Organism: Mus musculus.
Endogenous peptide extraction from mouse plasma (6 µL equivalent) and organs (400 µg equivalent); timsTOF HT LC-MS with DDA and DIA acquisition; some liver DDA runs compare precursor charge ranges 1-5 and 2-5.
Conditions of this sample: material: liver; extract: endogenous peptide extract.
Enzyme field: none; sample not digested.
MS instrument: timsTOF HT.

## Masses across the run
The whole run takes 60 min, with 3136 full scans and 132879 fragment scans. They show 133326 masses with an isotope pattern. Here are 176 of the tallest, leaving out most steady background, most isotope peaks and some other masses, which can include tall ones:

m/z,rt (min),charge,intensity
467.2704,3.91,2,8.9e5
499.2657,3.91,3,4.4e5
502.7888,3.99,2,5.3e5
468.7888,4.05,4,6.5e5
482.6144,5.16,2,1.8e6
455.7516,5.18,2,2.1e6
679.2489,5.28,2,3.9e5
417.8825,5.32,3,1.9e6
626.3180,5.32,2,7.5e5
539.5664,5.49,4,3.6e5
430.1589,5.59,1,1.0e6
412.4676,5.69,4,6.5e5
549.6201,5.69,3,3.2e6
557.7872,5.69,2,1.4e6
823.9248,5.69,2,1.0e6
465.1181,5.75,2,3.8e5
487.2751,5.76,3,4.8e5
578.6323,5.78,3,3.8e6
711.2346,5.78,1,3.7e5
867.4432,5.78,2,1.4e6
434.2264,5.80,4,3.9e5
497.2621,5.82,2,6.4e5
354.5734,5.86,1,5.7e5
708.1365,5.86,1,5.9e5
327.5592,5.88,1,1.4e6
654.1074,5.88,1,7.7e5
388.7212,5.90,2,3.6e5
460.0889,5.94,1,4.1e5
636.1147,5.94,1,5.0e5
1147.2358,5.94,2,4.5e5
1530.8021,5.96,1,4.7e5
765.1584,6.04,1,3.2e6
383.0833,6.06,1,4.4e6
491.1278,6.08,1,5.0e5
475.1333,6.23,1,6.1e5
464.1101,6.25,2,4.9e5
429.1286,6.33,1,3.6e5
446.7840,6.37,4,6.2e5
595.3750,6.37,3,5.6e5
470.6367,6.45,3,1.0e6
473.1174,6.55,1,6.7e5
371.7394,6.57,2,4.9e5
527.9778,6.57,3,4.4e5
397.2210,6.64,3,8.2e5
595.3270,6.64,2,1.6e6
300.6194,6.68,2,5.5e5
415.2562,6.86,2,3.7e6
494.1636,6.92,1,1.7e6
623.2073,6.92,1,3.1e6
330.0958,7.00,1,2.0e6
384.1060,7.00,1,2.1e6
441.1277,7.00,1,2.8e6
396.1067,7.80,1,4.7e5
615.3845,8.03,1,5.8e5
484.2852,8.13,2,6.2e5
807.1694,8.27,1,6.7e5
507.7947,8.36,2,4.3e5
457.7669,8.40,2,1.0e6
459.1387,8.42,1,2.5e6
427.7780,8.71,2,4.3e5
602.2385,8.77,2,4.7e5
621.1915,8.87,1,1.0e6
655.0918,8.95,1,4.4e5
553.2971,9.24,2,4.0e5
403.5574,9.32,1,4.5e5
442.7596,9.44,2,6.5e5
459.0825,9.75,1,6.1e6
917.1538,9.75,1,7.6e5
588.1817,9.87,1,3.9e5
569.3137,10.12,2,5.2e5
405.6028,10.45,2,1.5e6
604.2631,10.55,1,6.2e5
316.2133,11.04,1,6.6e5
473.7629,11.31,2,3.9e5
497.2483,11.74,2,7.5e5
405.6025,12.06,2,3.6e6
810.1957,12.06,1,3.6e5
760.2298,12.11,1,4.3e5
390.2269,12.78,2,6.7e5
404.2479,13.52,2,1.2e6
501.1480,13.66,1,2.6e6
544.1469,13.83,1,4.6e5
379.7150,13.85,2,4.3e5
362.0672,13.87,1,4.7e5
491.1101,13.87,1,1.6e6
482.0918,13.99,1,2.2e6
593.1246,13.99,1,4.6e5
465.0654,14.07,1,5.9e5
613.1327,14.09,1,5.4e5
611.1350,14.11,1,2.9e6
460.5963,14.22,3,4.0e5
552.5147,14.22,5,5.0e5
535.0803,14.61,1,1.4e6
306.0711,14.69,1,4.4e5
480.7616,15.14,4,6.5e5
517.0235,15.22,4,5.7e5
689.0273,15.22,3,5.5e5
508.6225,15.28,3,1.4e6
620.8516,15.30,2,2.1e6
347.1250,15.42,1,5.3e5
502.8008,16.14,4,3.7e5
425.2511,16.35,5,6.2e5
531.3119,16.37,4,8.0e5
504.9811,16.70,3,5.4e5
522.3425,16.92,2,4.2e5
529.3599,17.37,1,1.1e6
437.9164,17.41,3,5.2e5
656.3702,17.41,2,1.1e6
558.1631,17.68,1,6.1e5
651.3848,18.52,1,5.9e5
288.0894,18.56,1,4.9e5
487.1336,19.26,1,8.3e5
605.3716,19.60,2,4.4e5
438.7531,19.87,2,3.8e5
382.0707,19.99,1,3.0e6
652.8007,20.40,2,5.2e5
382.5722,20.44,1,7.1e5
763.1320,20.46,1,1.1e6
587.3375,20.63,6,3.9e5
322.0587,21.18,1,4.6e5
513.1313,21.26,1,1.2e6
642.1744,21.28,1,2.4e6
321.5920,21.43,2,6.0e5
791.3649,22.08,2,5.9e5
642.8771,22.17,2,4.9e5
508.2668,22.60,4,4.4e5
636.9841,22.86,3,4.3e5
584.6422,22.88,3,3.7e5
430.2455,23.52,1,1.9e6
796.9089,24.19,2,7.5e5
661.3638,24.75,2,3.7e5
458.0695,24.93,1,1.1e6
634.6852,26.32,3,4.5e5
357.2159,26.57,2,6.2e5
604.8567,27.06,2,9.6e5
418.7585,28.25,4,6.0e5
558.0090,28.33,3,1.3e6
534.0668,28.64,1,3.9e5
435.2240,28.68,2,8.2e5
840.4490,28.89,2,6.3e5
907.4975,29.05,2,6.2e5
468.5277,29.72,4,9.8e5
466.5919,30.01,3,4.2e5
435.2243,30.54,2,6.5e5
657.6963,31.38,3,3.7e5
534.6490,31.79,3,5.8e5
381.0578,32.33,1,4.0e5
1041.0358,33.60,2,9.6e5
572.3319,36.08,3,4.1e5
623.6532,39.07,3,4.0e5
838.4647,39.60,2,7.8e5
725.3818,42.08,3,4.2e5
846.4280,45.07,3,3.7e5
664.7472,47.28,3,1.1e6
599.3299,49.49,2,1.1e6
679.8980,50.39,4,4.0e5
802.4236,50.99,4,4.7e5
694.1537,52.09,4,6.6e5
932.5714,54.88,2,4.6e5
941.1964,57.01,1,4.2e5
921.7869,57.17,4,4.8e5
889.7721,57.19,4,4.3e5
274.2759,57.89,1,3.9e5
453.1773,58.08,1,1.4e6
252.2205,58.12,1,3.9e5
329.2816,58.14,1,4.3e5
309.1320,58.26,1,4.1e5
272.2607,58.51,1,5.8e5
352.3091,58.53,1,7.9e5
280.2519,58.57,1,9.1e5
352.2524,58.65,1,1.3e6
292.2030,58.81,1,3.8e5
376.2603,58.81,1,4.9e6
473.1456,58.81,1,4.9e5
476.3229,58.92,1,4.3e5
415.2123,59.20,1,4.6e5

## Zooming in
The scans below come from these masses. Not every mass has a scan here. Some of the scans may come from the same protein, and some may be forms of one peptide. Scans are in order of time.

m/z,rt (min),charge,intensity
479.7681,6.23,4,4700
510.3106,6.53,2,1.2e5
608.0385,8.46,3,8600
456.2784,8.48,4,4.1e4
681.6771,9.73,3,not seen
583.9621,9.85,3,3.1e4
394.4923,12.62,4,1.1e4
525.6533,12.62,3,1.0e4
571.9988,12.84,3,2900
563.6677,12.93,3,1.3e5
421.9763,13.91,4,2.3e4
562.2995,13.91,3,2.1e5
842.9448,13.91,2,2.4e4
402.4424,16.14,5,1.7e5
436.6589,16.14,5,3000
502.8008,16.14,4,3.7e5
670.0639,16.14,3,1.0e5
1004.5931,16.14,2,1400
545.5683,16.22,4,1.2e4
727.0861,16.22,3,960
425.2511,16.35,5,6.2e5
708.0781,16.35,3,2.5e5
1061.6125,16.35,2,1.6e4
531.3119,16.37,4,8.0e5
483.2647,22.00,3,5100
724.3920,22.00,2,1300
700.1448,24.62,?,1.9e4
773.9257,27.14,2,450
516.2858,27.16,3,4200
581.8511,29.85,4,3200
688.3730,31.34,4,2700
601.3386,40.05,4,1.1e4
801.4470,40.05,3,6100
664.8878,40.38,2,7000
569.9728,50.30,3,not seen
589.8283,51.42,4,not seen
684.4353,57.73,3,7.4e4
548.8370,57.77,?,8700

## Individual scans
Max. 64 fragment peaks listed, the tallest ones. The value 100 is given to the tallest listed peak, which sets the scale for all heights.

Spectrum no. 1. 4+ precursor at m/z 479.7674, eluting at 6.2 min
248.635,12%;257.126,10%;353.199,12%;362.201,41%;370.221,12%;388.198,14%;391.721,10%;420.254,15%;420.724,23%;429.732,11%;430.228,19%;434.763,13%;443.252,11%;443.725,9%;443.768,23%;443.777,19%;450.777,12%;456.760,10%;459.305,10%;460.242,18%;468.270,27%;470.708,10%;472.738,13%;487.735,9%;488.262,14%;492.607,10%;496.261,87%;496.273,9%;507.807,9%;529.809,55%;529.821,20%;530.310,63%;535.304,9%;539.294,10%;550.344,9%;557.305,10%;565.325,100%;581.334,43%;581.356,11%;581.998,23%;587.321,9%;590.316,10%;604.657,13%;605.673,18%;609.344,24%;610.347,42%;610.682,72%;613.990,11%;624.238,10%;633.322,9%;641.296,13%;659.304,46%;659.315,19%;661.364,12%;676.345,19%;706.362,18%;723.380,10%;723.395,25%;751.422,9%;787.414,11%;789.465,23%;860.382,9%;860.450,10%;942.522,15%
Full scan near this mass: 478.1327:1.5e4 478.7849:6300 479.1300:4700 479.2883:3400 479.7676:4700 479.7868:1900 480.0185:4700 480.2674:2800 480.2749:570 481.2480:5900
Annotated peaks: y6 = 590.32 | y7 = 661.36 | y11^2 = 529.81 | y12^2 = 565.33 | y18^3 = 581.33 | y19^3 = 610.35 | b4 = 388.20 | b7 = 659.32 | b8 = 787.41 | b9^2 = 429.73 | y10-NH3 = 942.52 | b7-H2O = 641.30 | b9-H2O^2 = 420.72 | internal AARA = 370.22 | y11^2 M+1 = 530.31 | y19^3 M+1 = 610.68
Top hit: SSGRSPSKAVAARAAGSTVR [highly likely, 90%]
Source protein: Protein transport protein Sec61 subunit beta (Sec61b, Q9CQS8)

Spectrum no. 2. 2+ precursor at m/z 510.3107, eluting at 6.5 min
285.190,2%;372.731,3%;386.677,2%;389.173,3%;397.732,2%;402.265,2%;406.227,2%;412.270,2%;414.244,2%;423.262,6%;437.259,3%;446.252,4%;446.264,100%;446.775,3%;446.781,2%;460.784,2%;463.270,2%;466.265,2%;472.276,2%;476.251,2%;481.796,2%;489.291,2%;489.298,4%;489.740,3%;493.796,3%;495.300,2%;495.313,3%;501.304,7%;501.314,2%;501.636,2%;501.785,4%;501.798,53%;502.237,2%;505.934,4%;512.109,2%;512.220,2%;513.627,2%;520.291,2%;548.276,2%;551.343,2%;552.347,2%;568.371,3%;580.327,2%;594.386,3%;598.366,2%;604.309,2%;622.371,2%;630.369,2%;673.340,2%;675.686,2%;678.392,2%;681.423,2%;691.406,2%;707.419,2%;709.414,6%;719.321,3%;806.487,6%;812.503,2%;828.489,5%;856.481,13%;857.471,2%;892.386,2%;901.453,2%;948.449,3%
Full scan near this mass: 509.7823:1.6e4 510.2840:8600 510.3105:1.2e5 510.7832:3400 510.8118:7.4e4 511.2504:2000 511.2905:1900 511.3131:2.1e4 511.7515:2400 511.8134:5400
Annotated peaks: y6 = 707.42 | y7 = 806.49 | y8^2 = 481.80 | b4 = 412.27 | b5 = 568.37 | b8^2 = 437.26 | b5-NH3 = 551.34 | b6-NH3 = 622.37 | b7-NH3 = 709.41 | b8-NH3 = 856.48 | prec-H2O^2 = 501.30 | prec-NH3^2 = 501.80 | internal VRAS = 414.24
Top hit: GRVVRASFK [almost certain, 99%]
Source protein: Carbonic anhydrase 3 (Ca3, P16015)

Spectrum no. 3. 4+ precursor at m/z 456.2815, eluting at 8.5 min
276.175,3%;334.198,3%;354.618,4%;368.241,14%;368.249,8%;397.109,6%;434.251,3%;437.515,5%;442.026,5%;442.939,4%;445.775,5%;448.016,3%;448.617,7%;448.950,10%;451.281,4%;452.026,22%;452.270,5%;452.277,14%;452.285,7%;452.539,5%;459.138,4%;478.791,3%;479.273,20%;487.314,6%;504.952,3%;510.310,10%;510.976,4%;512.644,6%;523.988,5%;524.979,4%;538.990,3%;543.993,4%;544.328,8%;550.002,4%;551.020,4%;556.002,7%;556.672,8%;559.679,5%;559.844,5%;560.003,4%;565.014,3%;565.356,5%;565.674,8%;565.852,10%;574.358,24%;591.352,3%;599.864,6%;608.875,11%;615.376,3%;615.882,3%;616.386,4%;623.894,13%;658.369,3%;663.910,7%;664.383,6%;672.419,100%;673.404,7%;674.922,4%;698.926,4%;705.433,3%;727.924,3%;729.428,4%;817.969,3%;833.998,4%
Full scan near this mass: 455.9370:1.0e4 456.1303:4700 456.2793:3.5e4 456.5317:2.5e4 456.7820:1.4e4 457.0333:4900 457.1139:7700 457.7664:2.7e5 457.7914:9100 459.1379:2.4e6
Annotated peaks: y9^2 = 510.31 | y10^2 = 574.36 | y11^2 = 623.89 | y12^2 = 672.42 | y12^3 = 448.62 | y15^3 = 556.00 | b4 = 479.27 | y10-H2O^2 = 565.36 | y10-NH3^2 = 565.85 | y11-NH3^2 = 615.38 | y12-NH3^2 = 663.91 | y13-NH3^2 = 727.92 | b6-NH3 = 658.37 | a4 = 451.28 | prec-NH3^4 = 452.03 | y12^3 M+1 = 448.95 | prec-NH3^4 M+1 = 452.28 | y11-NH3^2 M+1 = 615.88 | y11-NH3^2 M+2 = 616.39
Top hit: RPPQPVKGRVVRASFK [highly likely, 90%]
Source protein: Carbonic anhydrase 3 (Ca3, P16015)

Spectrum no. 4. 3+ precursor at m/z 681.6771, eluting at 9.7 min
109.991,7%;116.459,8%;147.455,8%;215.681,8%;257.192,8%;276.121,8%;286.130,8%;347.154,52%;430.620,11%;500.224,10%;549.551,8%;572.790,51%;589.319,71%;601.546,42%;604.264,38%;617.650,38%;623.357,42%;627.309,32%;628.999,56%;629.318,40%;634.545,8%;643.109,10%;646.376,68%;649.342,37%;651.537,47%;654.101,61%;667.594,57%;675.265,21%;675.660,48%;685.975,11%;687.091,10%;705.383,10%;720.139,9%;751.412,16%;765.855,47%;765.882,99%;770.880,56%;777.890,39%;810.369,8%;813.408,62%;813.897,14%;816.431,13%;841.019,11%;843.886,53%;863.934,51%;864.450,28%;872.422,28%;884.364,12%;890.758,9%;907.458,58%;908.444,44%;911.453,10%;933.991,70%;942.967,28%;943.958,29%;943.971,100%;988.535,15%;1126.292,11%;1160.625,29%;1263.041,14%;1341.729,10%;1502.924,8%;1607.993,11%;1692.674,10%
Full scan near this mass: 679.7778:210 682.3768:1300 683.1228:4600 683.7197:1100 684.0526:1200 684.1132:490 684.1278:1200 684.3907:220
Annotated peaks: y5 = 623.36 | y6 = 751.41 | y14^2 = 777.89 | y15^2 = 813.41 | y16^2 = 863.93 | y17^2 = 907.46 | y18^2 = 942.97 | b17^2 = 843.89 | y8-NH3 = 908.44 | b10-H2O = 872.42 | prec-H2O^3 = 675.66 | internal STAS = 347.15
Top hit: SAASTASKGEDLSSQHEPLK [highly likely, 90%]
Source protein: Solute carrier organic anion transporter family member 2B1 (Slco2b1, Q8BXB6)

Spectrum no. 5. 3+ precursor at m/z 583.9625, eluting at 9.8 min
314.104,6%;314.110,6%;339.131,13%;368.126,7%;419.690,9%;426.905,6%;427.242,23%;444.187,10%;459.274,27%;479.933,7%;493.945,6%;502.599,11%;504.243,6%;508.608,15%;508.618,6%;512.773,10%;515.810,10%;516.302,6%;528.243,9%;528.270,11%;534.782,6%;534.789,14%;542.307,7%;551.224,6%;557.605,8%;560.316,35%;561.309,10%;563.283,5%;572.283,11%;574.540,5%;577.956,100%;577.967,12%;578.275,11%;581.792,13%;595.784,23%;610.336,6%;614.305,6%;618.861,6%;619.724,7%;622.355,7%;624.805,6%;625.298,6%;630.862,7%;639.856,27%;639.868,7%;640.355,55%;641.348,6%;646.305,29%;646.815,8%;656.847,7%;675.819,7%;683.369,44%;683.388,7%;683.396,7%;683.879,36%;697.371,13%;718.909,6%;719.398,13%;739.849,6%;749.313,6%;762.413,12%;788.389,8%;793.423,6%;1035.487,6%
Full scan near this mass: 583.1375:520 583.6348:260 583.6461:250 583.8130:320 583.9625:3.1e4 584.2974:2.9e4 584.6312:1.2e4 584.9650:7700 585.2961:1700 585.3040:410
Annotated peaks: y4 = 459.27 | y5 = 560.32 | y6 = 697.37 | y9^2 = 534.79 | y11^2 = 639.86 | y12^2 = 683.37 | y14^2 = 762.41 | y14^3 = 508.61 | b3 = 314.10 | b11^2 = 595.78 | b12^2 = 646.31 | b15^2 = 788.39 | y5-H2O = 542.31 | y11-H2O^2 = 630.86 | b10-H2O = 1035.49 | prec-H2O^3 = 577.96 | prec-NH3^3 = 578.28 | internal PIRNTH = 719.40
Top hit: [-17.0265]-QDSASPIRNTHTGQVR [almost certain, 99%]
Source protein: Pyrethroid hydrolase Ces2e (Ces2e, Q8BK48)

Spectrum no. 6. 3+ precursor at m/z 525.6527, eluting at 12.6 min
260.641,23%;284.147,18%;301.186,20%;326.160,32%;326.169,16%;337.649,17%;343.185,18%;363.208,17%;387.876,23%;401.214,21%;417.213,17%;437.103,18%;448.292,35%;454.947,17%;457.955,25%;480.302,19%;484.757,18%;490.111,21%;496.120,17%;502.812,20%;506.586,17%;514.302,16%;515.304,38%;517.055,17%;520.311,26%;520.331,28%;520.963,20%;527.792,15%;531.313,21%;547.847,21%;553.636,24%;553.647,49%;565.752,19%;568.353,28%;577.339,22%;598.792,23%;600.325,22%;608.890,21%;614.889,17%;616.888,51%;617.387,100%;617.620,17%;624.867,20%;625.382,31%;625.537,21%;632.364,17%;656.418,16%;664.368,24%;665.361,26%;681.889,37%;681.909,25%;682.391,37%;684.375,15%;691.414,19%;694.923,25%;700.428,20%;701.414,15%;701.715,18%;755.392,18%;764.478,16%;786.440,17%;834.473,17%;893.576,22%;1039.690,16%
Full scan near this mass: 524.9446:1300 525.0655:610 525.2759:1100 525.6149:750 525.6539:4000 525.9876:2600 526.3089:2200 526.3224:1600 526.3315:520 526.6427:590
Annotated peaks: y10^2 = 568.35 | y11^2 = 616.89 | y12^2 = 694.92 | b2 = 343.19 | b5 = 665.36 | y8-NH3 = 893.58 | b2-NH3 = 326.16 | b4-NH3^2 = 260.64
Top hit: WRPPQPVKGRVVR [highly likely, 90%]
Source protein: Carbonic anhydrase 3 (Ca3, P16015)

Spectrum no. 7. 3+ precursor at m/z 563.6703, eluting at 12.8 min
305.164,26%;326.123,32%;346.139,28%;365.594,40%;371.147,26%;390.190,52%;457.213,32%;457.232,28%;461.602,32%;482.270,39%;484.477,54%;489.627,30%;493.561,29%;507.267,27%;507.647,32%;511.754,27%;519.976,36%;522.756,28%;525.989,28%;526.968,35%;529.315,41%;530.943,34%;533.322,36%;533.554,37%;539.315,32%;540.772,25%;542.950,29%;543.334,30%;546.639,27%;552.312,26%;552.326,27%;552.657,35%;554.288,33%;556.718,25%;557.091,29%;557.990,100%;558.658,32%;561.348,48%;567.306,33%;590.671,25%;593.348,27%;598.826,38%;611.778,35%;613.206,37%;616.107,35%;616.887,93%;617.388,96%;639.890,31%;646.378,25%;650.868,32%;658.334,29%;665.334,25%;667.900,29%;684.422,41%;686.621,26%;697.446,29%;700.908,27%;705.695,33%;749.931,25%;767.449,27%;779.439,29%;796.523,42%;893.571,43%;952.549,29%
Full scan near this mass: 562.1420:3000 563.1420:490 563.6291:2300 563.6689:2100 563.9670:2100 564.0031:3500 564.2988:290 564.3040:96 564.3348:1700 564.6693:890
Annotated peaks: y11^2 = 616.89 | b3 = 457.23 | b4 = 554.29 | b9^2 = 552.31 | y6-NH3 = 697.45 | y7-NH3 = 796.52 | y8-NH3 = 893.57 | prec-NH3^3 = 557.99 | y11^2 M+1 = 617.39
Top hit: NWRPPQPVKGRVVR [about even, 60%]
Source protein: Carbonic anhydrase 3 (Ca3, P16015), if the peptide is right

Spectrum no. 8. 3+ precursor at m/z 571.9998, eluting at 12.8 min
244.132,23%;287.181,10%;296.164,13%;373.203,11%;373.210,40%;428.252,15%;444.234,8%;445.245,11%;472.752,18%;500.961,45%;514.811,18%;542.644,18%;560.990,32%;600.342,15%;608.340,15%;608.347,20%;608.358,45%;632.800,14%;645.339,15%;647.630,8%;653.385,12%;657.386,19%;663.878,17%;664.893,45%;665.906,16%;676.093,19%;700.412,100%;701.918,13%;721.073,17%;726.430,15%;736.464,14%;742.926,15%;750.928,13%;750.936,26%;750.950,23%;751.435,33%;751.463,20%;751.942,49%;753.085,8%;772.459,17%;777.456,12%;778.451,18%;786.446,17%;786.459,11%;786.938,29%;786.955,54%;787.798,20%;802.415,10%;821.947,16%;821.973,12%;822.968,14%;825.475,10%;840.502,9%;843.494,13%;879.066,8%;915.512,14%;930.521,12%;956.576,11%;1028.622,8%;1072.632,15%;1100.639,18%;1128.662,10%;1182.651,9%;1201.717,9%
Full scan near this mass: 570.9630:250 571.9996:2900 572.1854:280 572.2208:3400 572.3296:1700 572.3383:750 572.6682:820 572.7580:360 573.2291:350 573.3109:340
Annotated peaks: y3 = 373.21 | y8 = 915.51 | y11^2 = 608.35 | y12^2 = 664.89 | y13^2 = 700.41 | y14^2 = 750.94 | y14^3 = 500.96 | y15^2 = 786.46 | y16^2 = 821.97 | y15-H2O^2 = 777.46 | y14^2 M+1 = 751.44 | y14^2 M+2 = 751.94
Top hit: AAATALATKSEKVVPEK [almost certain, 99%]
Source protein: Large ribosomal subunit protein uL4 (Rpl4, Q9D8E6)

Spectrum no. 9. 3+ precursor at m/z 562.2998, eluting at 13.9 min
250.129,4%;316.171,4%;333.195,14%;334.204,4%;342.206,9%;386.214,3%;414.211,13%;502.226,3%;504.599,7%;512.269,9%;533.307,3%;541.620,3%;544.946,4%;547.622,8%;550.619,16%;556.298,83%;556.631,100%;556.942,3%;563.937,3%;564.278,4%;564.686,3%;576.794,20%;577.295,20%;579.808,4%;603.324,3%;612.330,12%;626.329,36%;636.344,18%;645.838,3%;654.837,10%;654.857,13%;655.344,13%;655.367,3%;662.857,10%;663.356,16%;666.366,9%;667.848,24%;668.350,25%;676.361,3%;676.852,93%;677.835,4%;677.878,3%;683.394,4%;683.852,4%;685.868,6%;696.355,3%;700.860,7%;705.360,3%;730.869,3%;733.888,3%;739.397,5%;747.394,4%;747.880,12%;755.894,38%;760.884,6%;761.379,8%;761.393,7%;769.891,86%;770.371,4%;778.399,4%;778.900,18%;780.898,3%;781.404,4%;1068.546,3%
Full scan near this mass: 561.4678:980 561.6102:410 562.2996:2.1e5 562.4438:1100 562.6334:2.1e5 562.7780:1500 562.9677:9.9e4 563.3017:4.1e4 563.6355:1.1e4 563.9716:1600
Annotated peaks: y2 = 333.20 | y4 = 533.31 | y9^2 = 579.81 | y10^2 = 636.34 | y11^2 = 700.86 | y12^2 = 778.90 | b3 = 414.21 | b5 = 683.39 | b5^2 = 342.21 | b8^2 = 512.27 | b9^2 = 576.79 | b10^2 = 626.33 | b11^2 = 676.85 | b12^2 = 769.89 | y2-NH3 = 316.17 | b5-NH3 = 666.37 | b11-H2O^2 = 667.85 | b12-H2O^2 = 760.88 | b12-NH3^2 = 761.38 | a3 = 386.21 | prec-H2O^3 = 556.30 | prec-NH3^3 = 556.63 | b9^2 M+1 = 577.30 | b11-H2O^2 M+1 = 668.35
Top hit: QRELRPNEEVTWK [almost certain, 99%]
Source protein: NADH dehydrogenase [ubiquinone] 1 beta subcomplex subunit 1 (Ndufb1, P0DN34)

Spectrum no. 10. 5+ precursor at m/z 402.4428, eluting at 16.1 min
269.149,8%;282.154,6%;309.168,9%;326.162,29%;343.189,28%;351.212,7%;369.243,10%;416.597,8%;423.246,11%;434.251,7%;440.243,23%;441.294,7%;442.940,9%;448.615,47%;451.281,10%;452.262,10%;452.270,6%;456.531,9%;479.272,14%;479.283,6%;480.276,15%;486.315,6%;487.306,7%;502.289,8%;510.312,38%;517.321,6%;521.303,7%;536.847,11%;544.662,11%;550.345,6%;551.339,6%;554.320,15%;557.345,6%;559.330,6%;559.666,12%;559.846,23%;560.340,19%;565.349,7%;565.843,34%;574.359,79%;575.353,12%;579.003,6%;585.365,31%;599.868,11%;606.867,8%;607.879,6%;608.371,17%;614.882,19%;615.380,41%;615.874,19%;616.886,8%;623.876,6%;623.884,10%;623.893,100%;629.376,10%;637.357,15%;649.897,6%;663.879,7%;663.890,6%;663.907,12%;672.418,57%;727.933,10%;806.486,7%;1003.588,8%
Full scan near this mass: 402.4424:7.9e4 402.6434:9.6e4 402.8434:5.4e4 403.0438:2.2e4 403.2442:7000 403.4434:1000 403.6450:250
Relative to scan 3, the neutral mass is about 186.08 Da heavier. The peaks in common include that scan's y9^2, y10^2, y11^2, y12^2 and y12^3.
Annotated peaks: y7 = 806.49 | y9^2 = 510.31 | y10^2 = 574.36 | y11^2 = 623.89 | y12^2 = 672.42 | y12^3 = 448.62 | b2 = 343.19 | b3 = 440.24 | b4^2 = 269.15 | y10-H2O^2 = 565.35 | y10-NH3^2 = 565.84 | y11-H2O^2 = 614.88 | y11-NH3^2 = 615.38 | y12-NH3^2 = 663.91 | y13-NH3^2 = 727.93 | b2-NH3 = 326.16 | internal VKGR = 441.29 | internal RPPQ = 479.27
Top hit: WRPPQPVKGRVVRASFK [almost certain, 99%]
Source protein: Carbonic anhydrase 3 (Ca3, P16015)

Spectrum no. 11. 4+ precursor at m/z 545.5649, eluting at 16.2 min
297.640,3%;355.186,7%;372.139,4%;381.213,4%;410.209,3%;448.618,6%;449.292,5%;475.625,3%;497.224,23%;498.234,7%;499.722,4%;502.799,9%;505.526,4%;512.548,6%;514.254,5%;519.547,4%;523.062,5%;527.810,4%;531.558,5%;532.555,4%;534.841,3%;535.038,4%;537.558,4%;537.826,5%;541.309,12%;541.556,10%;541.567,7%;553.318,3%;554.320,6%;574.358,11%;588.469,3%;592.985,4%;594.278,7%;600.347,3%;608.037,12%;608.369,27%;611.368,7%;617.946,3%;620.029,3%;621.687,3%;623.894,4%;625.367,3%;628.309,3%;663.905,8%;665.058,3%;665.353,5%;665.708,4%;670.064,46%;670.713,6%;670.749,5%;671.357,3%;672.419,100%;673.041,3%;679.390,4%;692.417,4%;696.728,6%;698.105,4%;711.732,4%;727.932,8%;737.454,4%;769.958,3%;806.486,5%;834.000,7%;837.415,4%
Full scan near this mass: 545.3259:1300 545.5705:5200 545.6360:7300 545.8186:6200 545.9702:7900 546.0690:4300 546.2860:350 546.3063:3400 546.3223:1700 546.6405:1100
Against scan 10, the neutral mass is about 171.05 Da heavier. The peaks in common include that scan's y7, y10^2, y11^2, y12^2 and y12^3. Shifted by that mass: scan 10's b2 to 514.25 (b4 here).
Annotated peaks: y3 = 381.21 | y7 = 806.49 | y10^2 = 574.36 | y11^2 = 623.89 | y12^2 = 672.42 | y12^3 = 448.62 | y16^3 = 608.04 | y17^3 = 670.06 | y17^4 = 502.80 | b4 = 514.25 | b16^3 = 600.35 | y12-NH3^2 = 663.91 | y13-NH3^2 = 727.93 | b4-NH3 = 497.22 | b5-NH3 = 594.28 | b5-NH3^2 = 297.64 | prec-NH3^4 = 541.31 | prec-NH3^4 M+1 = 541.56
Top hit: GNWRPPQPVKGRVVRASFK [highly likely, 90%]
Source protein: Carbonic anhydrase 3 (Ca3, P16015)

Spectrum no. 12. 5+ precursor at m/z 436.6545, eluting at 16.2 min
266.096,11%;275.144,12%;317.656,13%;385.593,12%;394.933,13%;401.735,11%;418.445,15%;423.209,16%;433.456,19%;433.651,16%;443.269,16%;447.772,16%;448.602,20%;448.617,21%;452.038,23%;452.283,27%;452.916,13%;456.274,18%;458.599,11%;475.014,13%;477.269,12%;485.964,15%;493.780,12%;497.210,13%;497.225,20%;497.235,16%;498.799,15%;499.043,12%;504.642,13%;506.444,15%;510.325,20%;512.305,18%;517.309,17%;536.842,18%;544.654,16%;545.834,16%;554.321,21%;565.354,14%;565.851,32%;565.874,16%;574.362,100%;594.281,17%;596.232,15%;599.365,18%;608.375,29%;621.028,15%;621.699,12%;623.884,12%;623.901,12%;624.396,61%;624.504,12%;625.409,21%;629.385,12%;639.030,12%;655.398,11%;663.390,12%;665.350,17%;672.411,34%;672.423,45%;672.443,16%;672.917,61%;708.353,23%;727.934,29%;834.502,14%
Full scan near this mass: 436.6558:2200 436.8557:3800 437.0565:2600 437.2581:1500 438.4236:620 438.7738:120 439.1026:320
Same neutral mass as scan 11, at another charge and at about the same time. Recurring here: scan 11's y10^2, y11^2, y12^2 and y12^3.
Annotated peaks: y10^2 = 574.36 | y11^2 = 623.88 | y12^2 = 672.42 | y12^3 = 448.62 | b6 = 708.35 | b12^3 = 458.60 | y10-H2O^2 = 565.35 | y10-NH3^2 = 565.85 | y13-NH3^2 = 727.93 | b4-NH3 = 497.23 | b5-NH3 = 594.28
Top hit: GNWRPPQPVKGRVVRASFK [highly likely, 90%]
Source protein: Carbonic anhydrase 3 (Ca3, P16015)

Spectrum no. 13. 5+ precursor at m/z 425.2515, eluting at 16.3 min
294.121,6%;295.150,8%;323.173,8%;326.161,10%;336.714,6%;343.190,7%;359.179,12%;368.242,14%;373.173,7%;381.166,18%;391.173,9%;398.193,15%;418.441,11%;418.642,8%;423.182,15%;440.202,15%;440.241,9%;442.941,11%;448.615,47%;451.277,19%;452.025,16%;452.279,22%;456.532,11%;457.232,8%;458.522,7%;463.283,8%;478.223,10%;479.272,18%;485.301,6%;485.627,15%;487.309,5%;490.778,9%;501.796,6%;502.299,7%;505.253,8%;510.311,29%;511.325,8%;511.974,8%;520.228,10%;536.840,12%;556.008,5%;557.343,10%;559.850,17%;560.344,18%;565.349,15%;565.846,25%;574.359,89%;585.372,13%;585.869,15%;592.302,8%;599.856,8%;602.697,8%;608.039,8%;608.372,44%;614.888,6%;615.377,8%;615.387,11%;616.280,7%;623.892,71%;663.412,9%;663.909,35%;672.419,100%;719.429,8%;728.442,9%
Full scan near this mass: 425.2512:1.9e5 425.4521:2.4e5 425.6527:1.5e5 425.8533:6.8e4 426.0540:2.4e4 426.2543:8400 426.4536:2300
Relative to scan 11, this peptide measures about 57.01 Da lighter. Shared peaks include scan 11's y10^2, y11^2, y12^2, y12^3 and y16^3.
Annotated peaks: y9^2 = 510.31 | y10^2 = 574.36 | y11^2 = 623.89 | y12^2 = 672.42 | y12^3 = 448.62 | y15^3 = 556.01 | y16^3 = 608.04 | b3 = 457.23 | y9-NH3^2 = 501.80 | y10-H2O^2 = 565.35 | y10-NH3^2 = 565.85 | y11-H2O^2 = 614.89 | y11-NH3^2 = 615.38 | y12-H2O^2 = 663.41 | y12-NH3^2 = 663.91 | b3-NH3 = 440.20 | internal PPQ = 323.17 | internal WR = 343.19 | internal WRP = 440.24 | internal RPPQ = 479.27 | y9-NH3^2 M+1 = 502.30
Top hit: NWRPPQPVKGRVVRASFK [highly likely, 90%]
Source protein: Carbonic anhydrase 3 (Ca3, P16015)

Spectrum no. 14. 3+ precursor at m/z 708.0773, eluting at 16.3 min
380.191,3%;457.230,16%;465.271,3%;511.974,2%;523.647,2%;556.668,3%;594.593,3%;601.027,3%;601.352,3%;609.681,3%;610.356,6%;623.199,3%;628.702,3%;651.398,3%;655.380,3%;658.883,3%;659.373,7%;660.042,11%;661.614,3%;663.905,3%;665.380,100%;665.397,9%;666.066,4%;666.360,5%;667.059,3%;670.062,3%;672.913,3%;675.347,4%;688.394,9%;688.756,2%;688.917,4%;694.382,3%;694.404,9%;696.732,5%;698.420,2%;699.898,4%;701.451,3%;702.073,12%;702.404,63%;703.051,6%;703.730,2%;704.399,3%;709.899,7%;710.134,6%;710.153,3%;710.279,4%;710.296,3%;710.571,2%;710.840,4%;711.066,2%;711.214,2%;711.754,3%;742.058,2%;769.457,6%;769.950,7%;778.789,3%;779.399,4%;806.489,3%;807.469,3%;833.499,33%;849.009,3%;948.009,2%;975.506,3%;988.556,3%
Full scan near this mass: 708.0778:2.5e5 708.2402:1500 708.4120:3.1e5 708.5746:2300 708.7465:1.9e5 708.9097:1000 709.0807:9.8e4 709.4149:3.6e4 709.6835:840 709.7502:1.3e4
Compared with scan 11, this peptide measures about 57.02 Da lighter. The peaks in common include that scan's y7 and y17^3. Shifted by that mass: that scan's b4 to 457.23 (b3 here).
Annotated peaks: y7 = 806.49 | y15^2 = 833.50 | y17^3 = 670.06 | b3 = 457.23 | b6 = 779.40 | b8 = 975.51 | b17^2 = 988.56 | y12-NH3^2 = 663.91 | b12-NH3^2 = 699.90 | prec-H2O^3 = 702.07 | prec-NH3^3 = 702.40
Top hit: NWRPPQPVKGRVVRASFK [highly likely, 90%]
Source protein: Carbonic anhydrase 3 (Ca3, P16015)

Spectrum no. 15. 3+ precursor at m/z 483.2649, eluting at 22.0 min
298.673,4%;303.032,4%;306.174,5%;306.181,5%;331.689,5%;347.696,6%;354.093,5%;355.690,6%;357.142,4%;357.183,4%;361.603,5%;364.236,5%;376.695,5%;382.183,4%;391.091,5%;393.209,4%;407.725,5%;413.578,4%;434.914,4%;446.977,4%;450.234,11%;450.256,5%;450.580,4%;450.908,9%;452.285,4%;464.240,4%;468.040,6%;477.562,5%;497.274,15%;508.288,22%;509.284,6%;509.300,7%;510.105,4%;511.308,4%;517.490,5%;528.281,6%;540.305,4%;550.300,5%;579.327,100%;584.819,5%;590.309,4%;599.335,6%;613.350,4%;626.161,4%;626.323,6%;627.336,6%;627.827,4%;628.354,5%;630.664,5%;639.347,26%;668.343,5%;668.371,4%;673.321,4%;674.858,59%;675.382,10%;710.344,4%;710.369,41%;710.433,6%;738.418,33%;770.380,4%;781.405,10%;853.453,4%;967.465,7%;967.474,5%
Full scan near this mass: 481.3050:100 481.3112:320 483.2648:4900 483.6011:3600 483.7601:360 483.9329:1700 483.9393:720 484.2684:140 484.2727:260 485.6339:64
Annotated peaks: y4 = 508.29 | y5 = 579.33 | y6 = 710.37 | y6^2 = 355.69 | y7 = 781.41 | y9 = 967.47 | y12^2 = 626.32 | y13^2 = 674.86 | b6^2 = 298.67 | b8 = 738.42 | b4-H2O = 364.24 | internal PGKVD = 497.27
Top hit: VPGKVDAAMAGRIY [almost certain, 99%]
Source protein: Vitronectin (Vtn, P29788)

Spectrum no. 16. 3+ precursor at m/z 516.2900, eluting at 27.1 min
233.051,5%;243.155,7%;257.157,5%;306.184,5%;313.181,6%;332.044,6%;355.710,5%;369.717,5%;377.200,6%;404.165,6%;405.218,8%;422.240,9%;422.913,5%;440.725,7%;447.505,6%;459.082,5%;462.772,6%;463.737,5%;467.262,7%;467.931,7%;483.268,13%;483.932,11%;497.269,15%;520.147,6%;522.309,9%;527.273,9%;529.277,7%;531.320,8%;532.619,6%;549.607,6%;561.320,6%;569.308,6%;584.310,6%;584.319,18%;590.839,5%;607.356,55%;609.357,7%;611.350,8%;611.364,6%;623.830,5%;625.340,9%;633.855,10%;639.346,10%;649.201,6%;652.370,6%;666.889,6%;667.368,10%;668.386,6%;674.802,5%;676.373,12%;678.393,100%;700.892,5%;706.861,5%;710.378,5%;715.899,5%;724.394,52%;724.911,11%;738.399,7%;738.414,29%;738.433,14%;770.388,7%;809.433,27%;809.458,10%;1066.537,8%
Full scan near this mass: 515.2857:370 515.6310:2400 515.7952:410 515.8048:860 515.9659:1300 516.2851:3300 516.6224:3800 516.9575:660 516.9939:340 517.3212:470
Against scan 15, the neutral mass is about 99.08 Da heavier. Recurring here: that scan's b8. Moved by the same mass, divided by the ion's charge: that scan's y4 to 607.36 (y5 here), y5 to 678.39 (y6 here), y6 to 809.43 (y7 here), y6^2 to 405.22 (y7^2 here), y9 to 1066.54 (y10 here).
Annotated peaks: y5 = 607.36 | y6 = 678.39 | y7 = 809.43 | y7^2 = 405.22 | y10 = 1066.54 | y14^2 = 724.39 | b7 = 667.37 | b8 = 738.41 | b8^2 = 369.72 | b13^2 = 633.86 | b13-NH3^2 = 625.34 | b14-NH3^2 = 706.86 | internal PGKVD = 497.27
Top hit: VPGKVDAAMAGRIYV [almost certain, 99%]
Source protein: Vitronectin (Vtn, P29788)

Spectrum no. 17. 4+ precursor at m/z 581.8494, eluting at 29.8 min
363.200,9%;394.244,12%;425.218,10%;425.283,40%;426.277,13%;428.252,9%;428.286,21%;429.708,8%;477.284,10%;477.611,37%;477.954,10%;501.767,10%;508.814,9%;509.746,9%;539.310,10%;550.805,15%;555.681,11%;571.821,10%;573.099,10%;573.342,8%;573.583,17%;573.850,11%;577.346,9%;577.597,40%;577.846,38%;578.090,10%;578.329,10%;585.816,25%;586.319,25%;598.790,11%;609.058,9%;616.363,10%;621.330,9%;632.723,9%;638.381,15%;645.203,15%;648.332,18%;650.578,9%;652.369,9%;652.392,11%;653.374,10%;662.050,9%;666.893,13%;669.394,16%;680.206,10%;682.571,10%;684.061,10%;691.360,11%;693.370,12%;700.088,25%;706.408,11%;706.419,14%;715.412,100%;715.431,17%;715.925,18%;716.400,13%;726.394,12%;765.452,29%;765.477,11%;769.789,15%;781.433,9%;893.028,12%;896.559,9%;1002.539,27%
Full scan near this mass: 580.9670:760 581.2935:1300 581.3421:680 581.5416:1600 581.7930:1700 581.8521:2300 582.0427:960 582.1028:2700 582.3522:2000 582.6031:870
Annotated peaks: y4 = 428.29 | y10^2 = 616.36 | y11^2 = 666.89 | y12^2 = 715.41 | y12^3 = 477.28 | y15^2 = 893.03 | y16^3 = 638.38 | y17^3 = 662.05 | b6 = 669.39 | y12-H2O^2 = 706.41 | b4-H2O = 394.24 | b6-NH3 = 652.37 | b7-NH3 = 765.45 | prec-H2O^4 = 577.35 | prec-NH3^4 = 577.60 | internal PTKDRQ = 726.39 | prec-NH3^4 M+1 = 577.85
Top hit: QVIAKELLPTKDRQYLPALK [highly likely, 90%]
Source protein: Fibrinogen alpha chain (Fga, E9PV24)

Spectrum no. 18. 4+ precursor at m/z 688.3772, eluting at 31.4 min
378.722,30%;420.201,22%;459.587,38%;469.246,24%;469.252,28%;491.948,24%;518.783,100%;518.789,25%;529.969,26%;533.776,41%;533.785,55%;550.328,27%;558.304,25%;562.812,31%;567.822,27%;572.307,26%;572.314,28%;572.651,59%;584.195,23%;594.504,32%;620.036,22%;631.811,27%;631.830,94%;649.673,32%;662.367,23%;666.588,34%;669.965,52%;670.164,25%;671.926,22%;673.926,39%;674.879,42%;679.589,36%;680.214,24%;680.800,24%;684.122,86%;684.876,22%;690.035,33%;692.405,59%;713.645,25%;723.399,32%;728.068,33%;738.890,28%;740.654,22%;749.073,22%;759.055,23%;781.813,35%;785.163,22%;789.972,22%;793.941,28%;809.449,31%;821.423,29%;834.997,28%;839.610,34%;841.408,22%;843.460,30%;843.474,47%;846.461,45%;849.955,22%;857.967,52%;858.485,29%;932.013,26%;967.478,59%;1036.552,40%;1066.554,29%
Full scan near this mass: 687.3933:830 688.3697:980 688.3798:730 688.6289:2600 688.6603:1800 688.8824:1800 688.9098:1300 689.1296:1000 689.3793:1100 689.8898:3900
Annotated peaks: y6 = 723.40 | y8 = 967.48 | y9 = 1066.55 | y9^2 = 533.78 | y14^2 = 809.45 | y15^2 = 857.97 | y15^3 = 572.31 | b8^2 = 469.25 | b9 = 1036.55 | b9^2 = 518.78 | b11^2 = 631.83 | b6-NH3 = 662.37 | b10-H2O^2 = 558.30 | prec-NH3^4 = 684.12 | internal PELPL = 550.33
Top hit: SKGHRIEEVPELPLVVEDKVEGYK [highly likely, 90%]
Source protein: Large ribosomal subunit protein uL4 (Rpl4, Q9D8E6)

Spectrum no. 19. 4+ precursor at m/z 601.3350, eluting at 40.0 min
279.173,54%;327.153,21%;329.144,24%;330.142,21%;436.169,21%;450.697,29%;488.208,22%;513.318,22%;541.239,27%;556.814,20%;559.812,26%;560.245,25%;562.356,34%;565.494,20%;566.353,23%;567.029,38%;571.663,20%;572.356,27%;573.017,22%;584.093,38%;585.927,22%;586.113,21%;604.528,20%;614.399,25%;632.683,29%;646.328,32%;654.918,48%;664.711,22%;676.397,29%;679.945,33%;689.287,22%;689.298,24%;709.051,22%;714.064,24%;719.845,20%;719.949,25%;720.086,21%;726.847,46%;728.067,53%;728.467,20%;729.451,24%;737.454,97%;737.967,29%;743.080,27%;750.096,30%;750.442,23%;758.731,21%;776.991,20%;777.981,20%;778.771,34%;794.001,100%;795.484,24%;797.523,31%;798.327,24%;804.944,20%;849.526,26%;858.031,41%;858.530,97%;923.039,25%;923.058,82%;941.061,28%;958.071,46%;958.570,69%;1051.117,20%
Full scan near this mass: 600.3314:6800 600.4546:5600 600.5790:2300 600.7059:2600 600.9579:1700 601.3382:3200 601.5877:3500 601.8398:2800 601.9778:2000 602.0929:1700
Annotated peaks: y2 = 279.17 | y12^2 = 679.95 | y13^2 = 737.45 | y14^2 = 794.00 | y15^2 = 858.03 | y15^3 = 572.36 | y17^2 = 958.07 | b6 = 488.21 | b7-H2O = 541.24 | internal QAE = 329.14 | internal SGGQ = 330.14 | y17^2 M+1 = 958.57
Top hit: ASSGGQAEQLDALVKKDKVVVFL [highly likely, 90%]
Source protein: Glutaredoxin-related protein 5, mitochondrial (Glrx5, Q80Y14)

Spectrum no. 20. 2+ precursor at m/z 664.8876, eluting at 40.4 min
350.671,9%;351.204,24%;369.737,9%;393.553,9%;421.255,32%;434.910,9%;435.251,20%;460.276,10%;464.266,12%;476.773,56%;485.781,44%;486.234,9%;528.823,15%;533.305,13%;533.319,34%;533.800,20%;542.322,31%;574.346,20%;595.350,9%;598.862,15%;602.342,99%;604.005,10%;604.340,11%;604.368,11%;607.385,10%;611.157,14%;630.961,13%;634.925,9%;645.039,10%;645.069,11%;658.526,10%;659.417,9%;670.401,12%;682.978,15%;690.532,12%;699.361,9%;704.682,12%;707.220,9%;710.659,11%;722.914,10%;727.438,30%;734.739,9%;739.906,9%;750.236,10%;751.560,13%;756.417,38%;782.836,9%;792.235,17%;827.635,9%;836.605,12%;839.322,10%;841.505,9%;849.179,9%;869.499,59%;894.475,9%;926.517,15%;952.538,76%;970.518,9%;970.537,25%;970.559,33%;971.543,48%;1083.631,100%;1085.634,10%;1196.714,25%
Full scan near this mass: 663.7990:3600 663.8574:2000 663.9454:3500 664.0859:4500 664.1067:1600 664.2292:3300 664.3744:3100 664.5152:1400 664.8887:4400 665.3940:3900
Annotated peaks: y4 = 460.28 | y7 = 727.44 | b5 = 602.34 | b7 = 756.42 | b8 = 869.50 | b8^2 = 435.25 | b9 = 970.54 | b9^2 = 485.78 | b10 = 1083.63 | b10^2 = 542.32 | b11 = 1196.71 | b11^2 = 598.86 | b9-H2O = 952.54 | b9-H2O^2 = 476.77 | b10-H2O^2 = 533.32 | b10-NH3^2 = 533.80 | a5 = 574.35 | a8 = 841.51
Top hit: AFRNIPGITLLN [almost certain, 99%]
Source protein: Large ribosomal subunit protein uL4 (Rpl4, Q9D8E6)

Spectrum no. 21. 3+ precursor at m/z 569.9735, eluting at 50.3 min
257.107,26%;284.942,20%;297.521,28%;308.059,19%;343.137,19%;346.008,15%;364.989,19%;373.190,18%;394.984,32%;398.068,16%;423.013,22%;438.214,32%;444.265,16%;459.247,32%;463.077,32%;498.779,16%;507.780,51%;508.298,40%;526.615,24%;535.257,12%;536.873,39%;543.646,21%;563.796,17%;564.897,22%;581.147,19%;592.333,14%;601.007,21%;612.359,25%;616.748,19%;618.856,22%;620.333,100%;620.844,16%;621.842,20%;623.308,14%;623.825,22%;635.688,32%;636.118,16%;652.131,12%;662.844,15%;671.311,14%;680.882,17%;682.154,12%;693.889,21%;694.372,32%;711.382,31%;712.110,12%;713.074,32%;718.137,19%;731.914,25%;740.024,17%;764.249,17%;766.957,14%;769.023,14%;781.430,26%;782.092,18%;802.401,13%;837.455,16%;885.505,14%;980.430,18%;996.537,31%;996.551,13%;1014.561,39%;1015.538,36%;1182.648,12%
Annotated peaks: b6 = 802.40 | b8 = 1014.56 | b8^2 = 507.78 | b10 = 1182.65 | b11^2 = 620.33 | b5-H2O = 671.31 | b8-H2O = 996.54 | b8-H2O^2 = 498.78
Top hit: EHWVHILVPAGFVFG [highly likely, 90%]
Source protein: NADH dehydrogenase [ubiquinone] 1 beta subcomplex subunit 1 (Ndufb1, P0DN34)

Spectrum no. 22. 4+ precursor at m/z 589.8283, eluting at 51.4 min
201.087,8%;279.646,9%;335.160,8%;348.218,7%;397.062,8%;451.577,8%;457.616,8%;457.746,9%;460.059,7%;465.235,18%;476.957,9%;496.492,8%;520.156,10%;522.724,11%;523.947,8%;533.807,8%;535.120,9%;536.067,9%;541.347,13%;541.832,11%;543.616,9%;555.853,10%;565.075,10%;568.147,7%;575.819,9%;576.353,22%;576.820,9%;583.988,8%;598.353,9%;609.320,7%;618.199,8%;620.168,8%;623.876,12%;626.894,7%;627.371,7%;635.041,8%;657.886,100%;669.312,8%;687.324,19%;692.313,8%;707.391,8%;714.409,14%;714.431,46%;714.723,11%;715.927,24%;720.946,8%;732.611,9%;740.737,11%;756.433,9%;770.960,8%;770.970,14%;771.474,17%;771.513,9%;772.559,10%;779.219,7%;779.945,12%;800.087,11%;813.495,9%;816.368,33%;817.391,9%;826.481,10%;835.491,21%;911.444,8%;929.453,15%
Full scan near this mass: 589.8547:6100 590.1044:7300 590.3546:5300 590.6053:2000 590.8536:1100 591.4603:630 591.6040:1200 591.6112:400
Annotated peaks: y10^2 = 576.35 | y11^2 = 657.89 | y12^2 = 714.43 | y13^2 = 770.97 | y14^2 = 835.49 | b2 = 201.09 | b6 = 687.32 | b7 = 816.37 | b8 = 929.45 | y14-H2O^2 = 826.48 | b6-H2O = 669.31 | b6-H2O^2 = 335.16 | b8-H2O = 911.44 | y13^2 M+1 = 771.47
Top hit: EARMQAELLYALRAITRHLT [highly likely, 90%]
Source protein: Sestrin-3 (Sesn3, Q9CYP7)

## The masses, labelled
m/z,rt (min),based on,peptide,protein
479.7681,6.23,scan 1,SSGRSPSKAVAARAAGSTVR,Sec61b
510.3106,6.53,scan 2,GRVVRASFK,Ca3
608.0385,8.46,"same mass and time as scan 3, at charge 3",RPPQPVKGRVVRASFK,Ca3
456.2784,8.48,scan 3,RPPQPVKGRVVRASFK,Ca3
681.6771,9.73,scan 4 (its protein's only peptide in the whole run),SAASTASKGEDLSSQHEPLK,Slco2b1 (rests on one peptide)
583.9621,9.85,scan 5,[-17.0265]-QDSASPIRNTHTGQVR,Ces2e
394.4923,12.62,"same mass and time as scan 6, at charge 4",WRPPQPVKGRVVR,Ca3
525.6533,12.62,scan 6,WRPPQPVKGRVVR,Ca3
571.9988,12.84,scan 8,AAATALATKSEKVVPEK,Rpl4
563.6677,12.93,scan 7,NWRPPQPVKGRVVR (uncertain),"Ca3, if the peptide is right"
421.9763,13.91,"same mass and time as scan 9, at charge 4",QRELRPNEEVTWK,Ndufb1
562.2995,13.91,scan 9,QRELRPNEEVTWK,Ndufb1
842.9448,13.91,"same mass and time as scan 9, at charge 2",QRELRPNEEVTWK,Ndufb1
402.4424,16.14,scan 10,WRPPQPVKGRVVRASFK,Ca3
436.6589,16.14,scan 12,GNWRPPQPVKGRVVRASFK,Ca3
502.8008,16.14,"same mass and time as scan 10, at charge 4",WRPPQPVKGRVVRASFK,Ca3
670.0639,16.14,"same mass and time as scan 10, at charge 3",WRPPQPVKGRVVRASFK,Ca3
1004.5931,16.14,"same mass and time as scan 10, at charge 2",WRPPQPVKGRVVRASFK,Ca3
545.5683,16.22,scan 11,GNWRPPQPVKGRVVRASFK,Ca3
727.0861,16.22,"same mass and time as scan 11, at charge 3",GNWRPPQPVKGRVVRASFK,Ca3
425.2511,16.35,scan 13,NWRPPQPVKGRVVRASFK,Ca3
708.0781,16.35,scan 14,NWRPPQPVKGRVVRASFK,Ca3
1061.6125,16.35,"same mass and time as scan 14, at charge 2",NWRPPQPVKGRVVRASFK,Ca3
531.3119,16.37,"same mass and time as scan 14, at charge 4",NWRPPQPVKGRVVRASFK,Ca3
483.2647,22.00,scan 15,VPGKVDAAMAGRIY,Vtn
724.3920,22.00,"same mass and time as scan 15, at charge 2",VPGKVDAAMAGRIY,Vtn
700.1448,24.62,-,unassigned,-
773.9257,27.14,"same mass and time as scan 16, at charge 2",VPGKVDAAMAGRIYV,Vtn
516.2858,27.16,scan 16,VPGKVDAAMAGRIYV,Vtn
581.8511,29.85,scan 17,QVIAKELLPTKDRQYLPALK,Fga
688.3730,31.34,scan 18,SKGHRIEEVPELPLVVEDKVEGYK,Rpl4
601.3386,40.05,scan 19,ASSGGQAEQLDALVKKDKVVVFL,Glrx5
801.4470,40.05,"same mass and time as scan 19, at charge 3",ASSGGQAEQLDALVKKDKVVVFL,Glrx5
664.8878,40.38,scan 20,AFRNIPGITLLN,Rpl4
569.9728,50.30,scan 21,EHWVHILVPAGFVFG,Ndufb1
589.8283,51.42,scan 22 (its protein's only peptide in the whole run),EARMQAELLYALRAITRHLT,Sesn3 (rests on one peptide)
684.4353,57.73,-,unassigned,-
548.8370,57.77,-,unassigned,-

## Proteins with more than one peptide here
- Scans 2, 3, 6, 10, 11, 12, 13 and 14: 6 peptides of Carbonic anhydrase 3 (Ca3, P16015). These scans cover residues 242-260 of its 260 residues. Scan 7 may belong here too.
- Scans 8, 18 and 20: 3 peptides of Large ribosomal subunit protein uL4 (Rpl4, Q9D8E6). These scans cover residues 139-162, 220-231 and 356-372 of its 419 residues.
- Scans 9 and 21: 2 peptides of NADH dehydrogenase [ubiquinone] 1 beta subcomplex subunit 1 (Ndufb1, P0DN34). These scans cover residues 9-23 and 45-57 of its 57 residues.
- Scans 15 and 16: 2 peptides of Vitronectin (Vtn, P29788). These scans cover residues 341-355 of its 478 residues.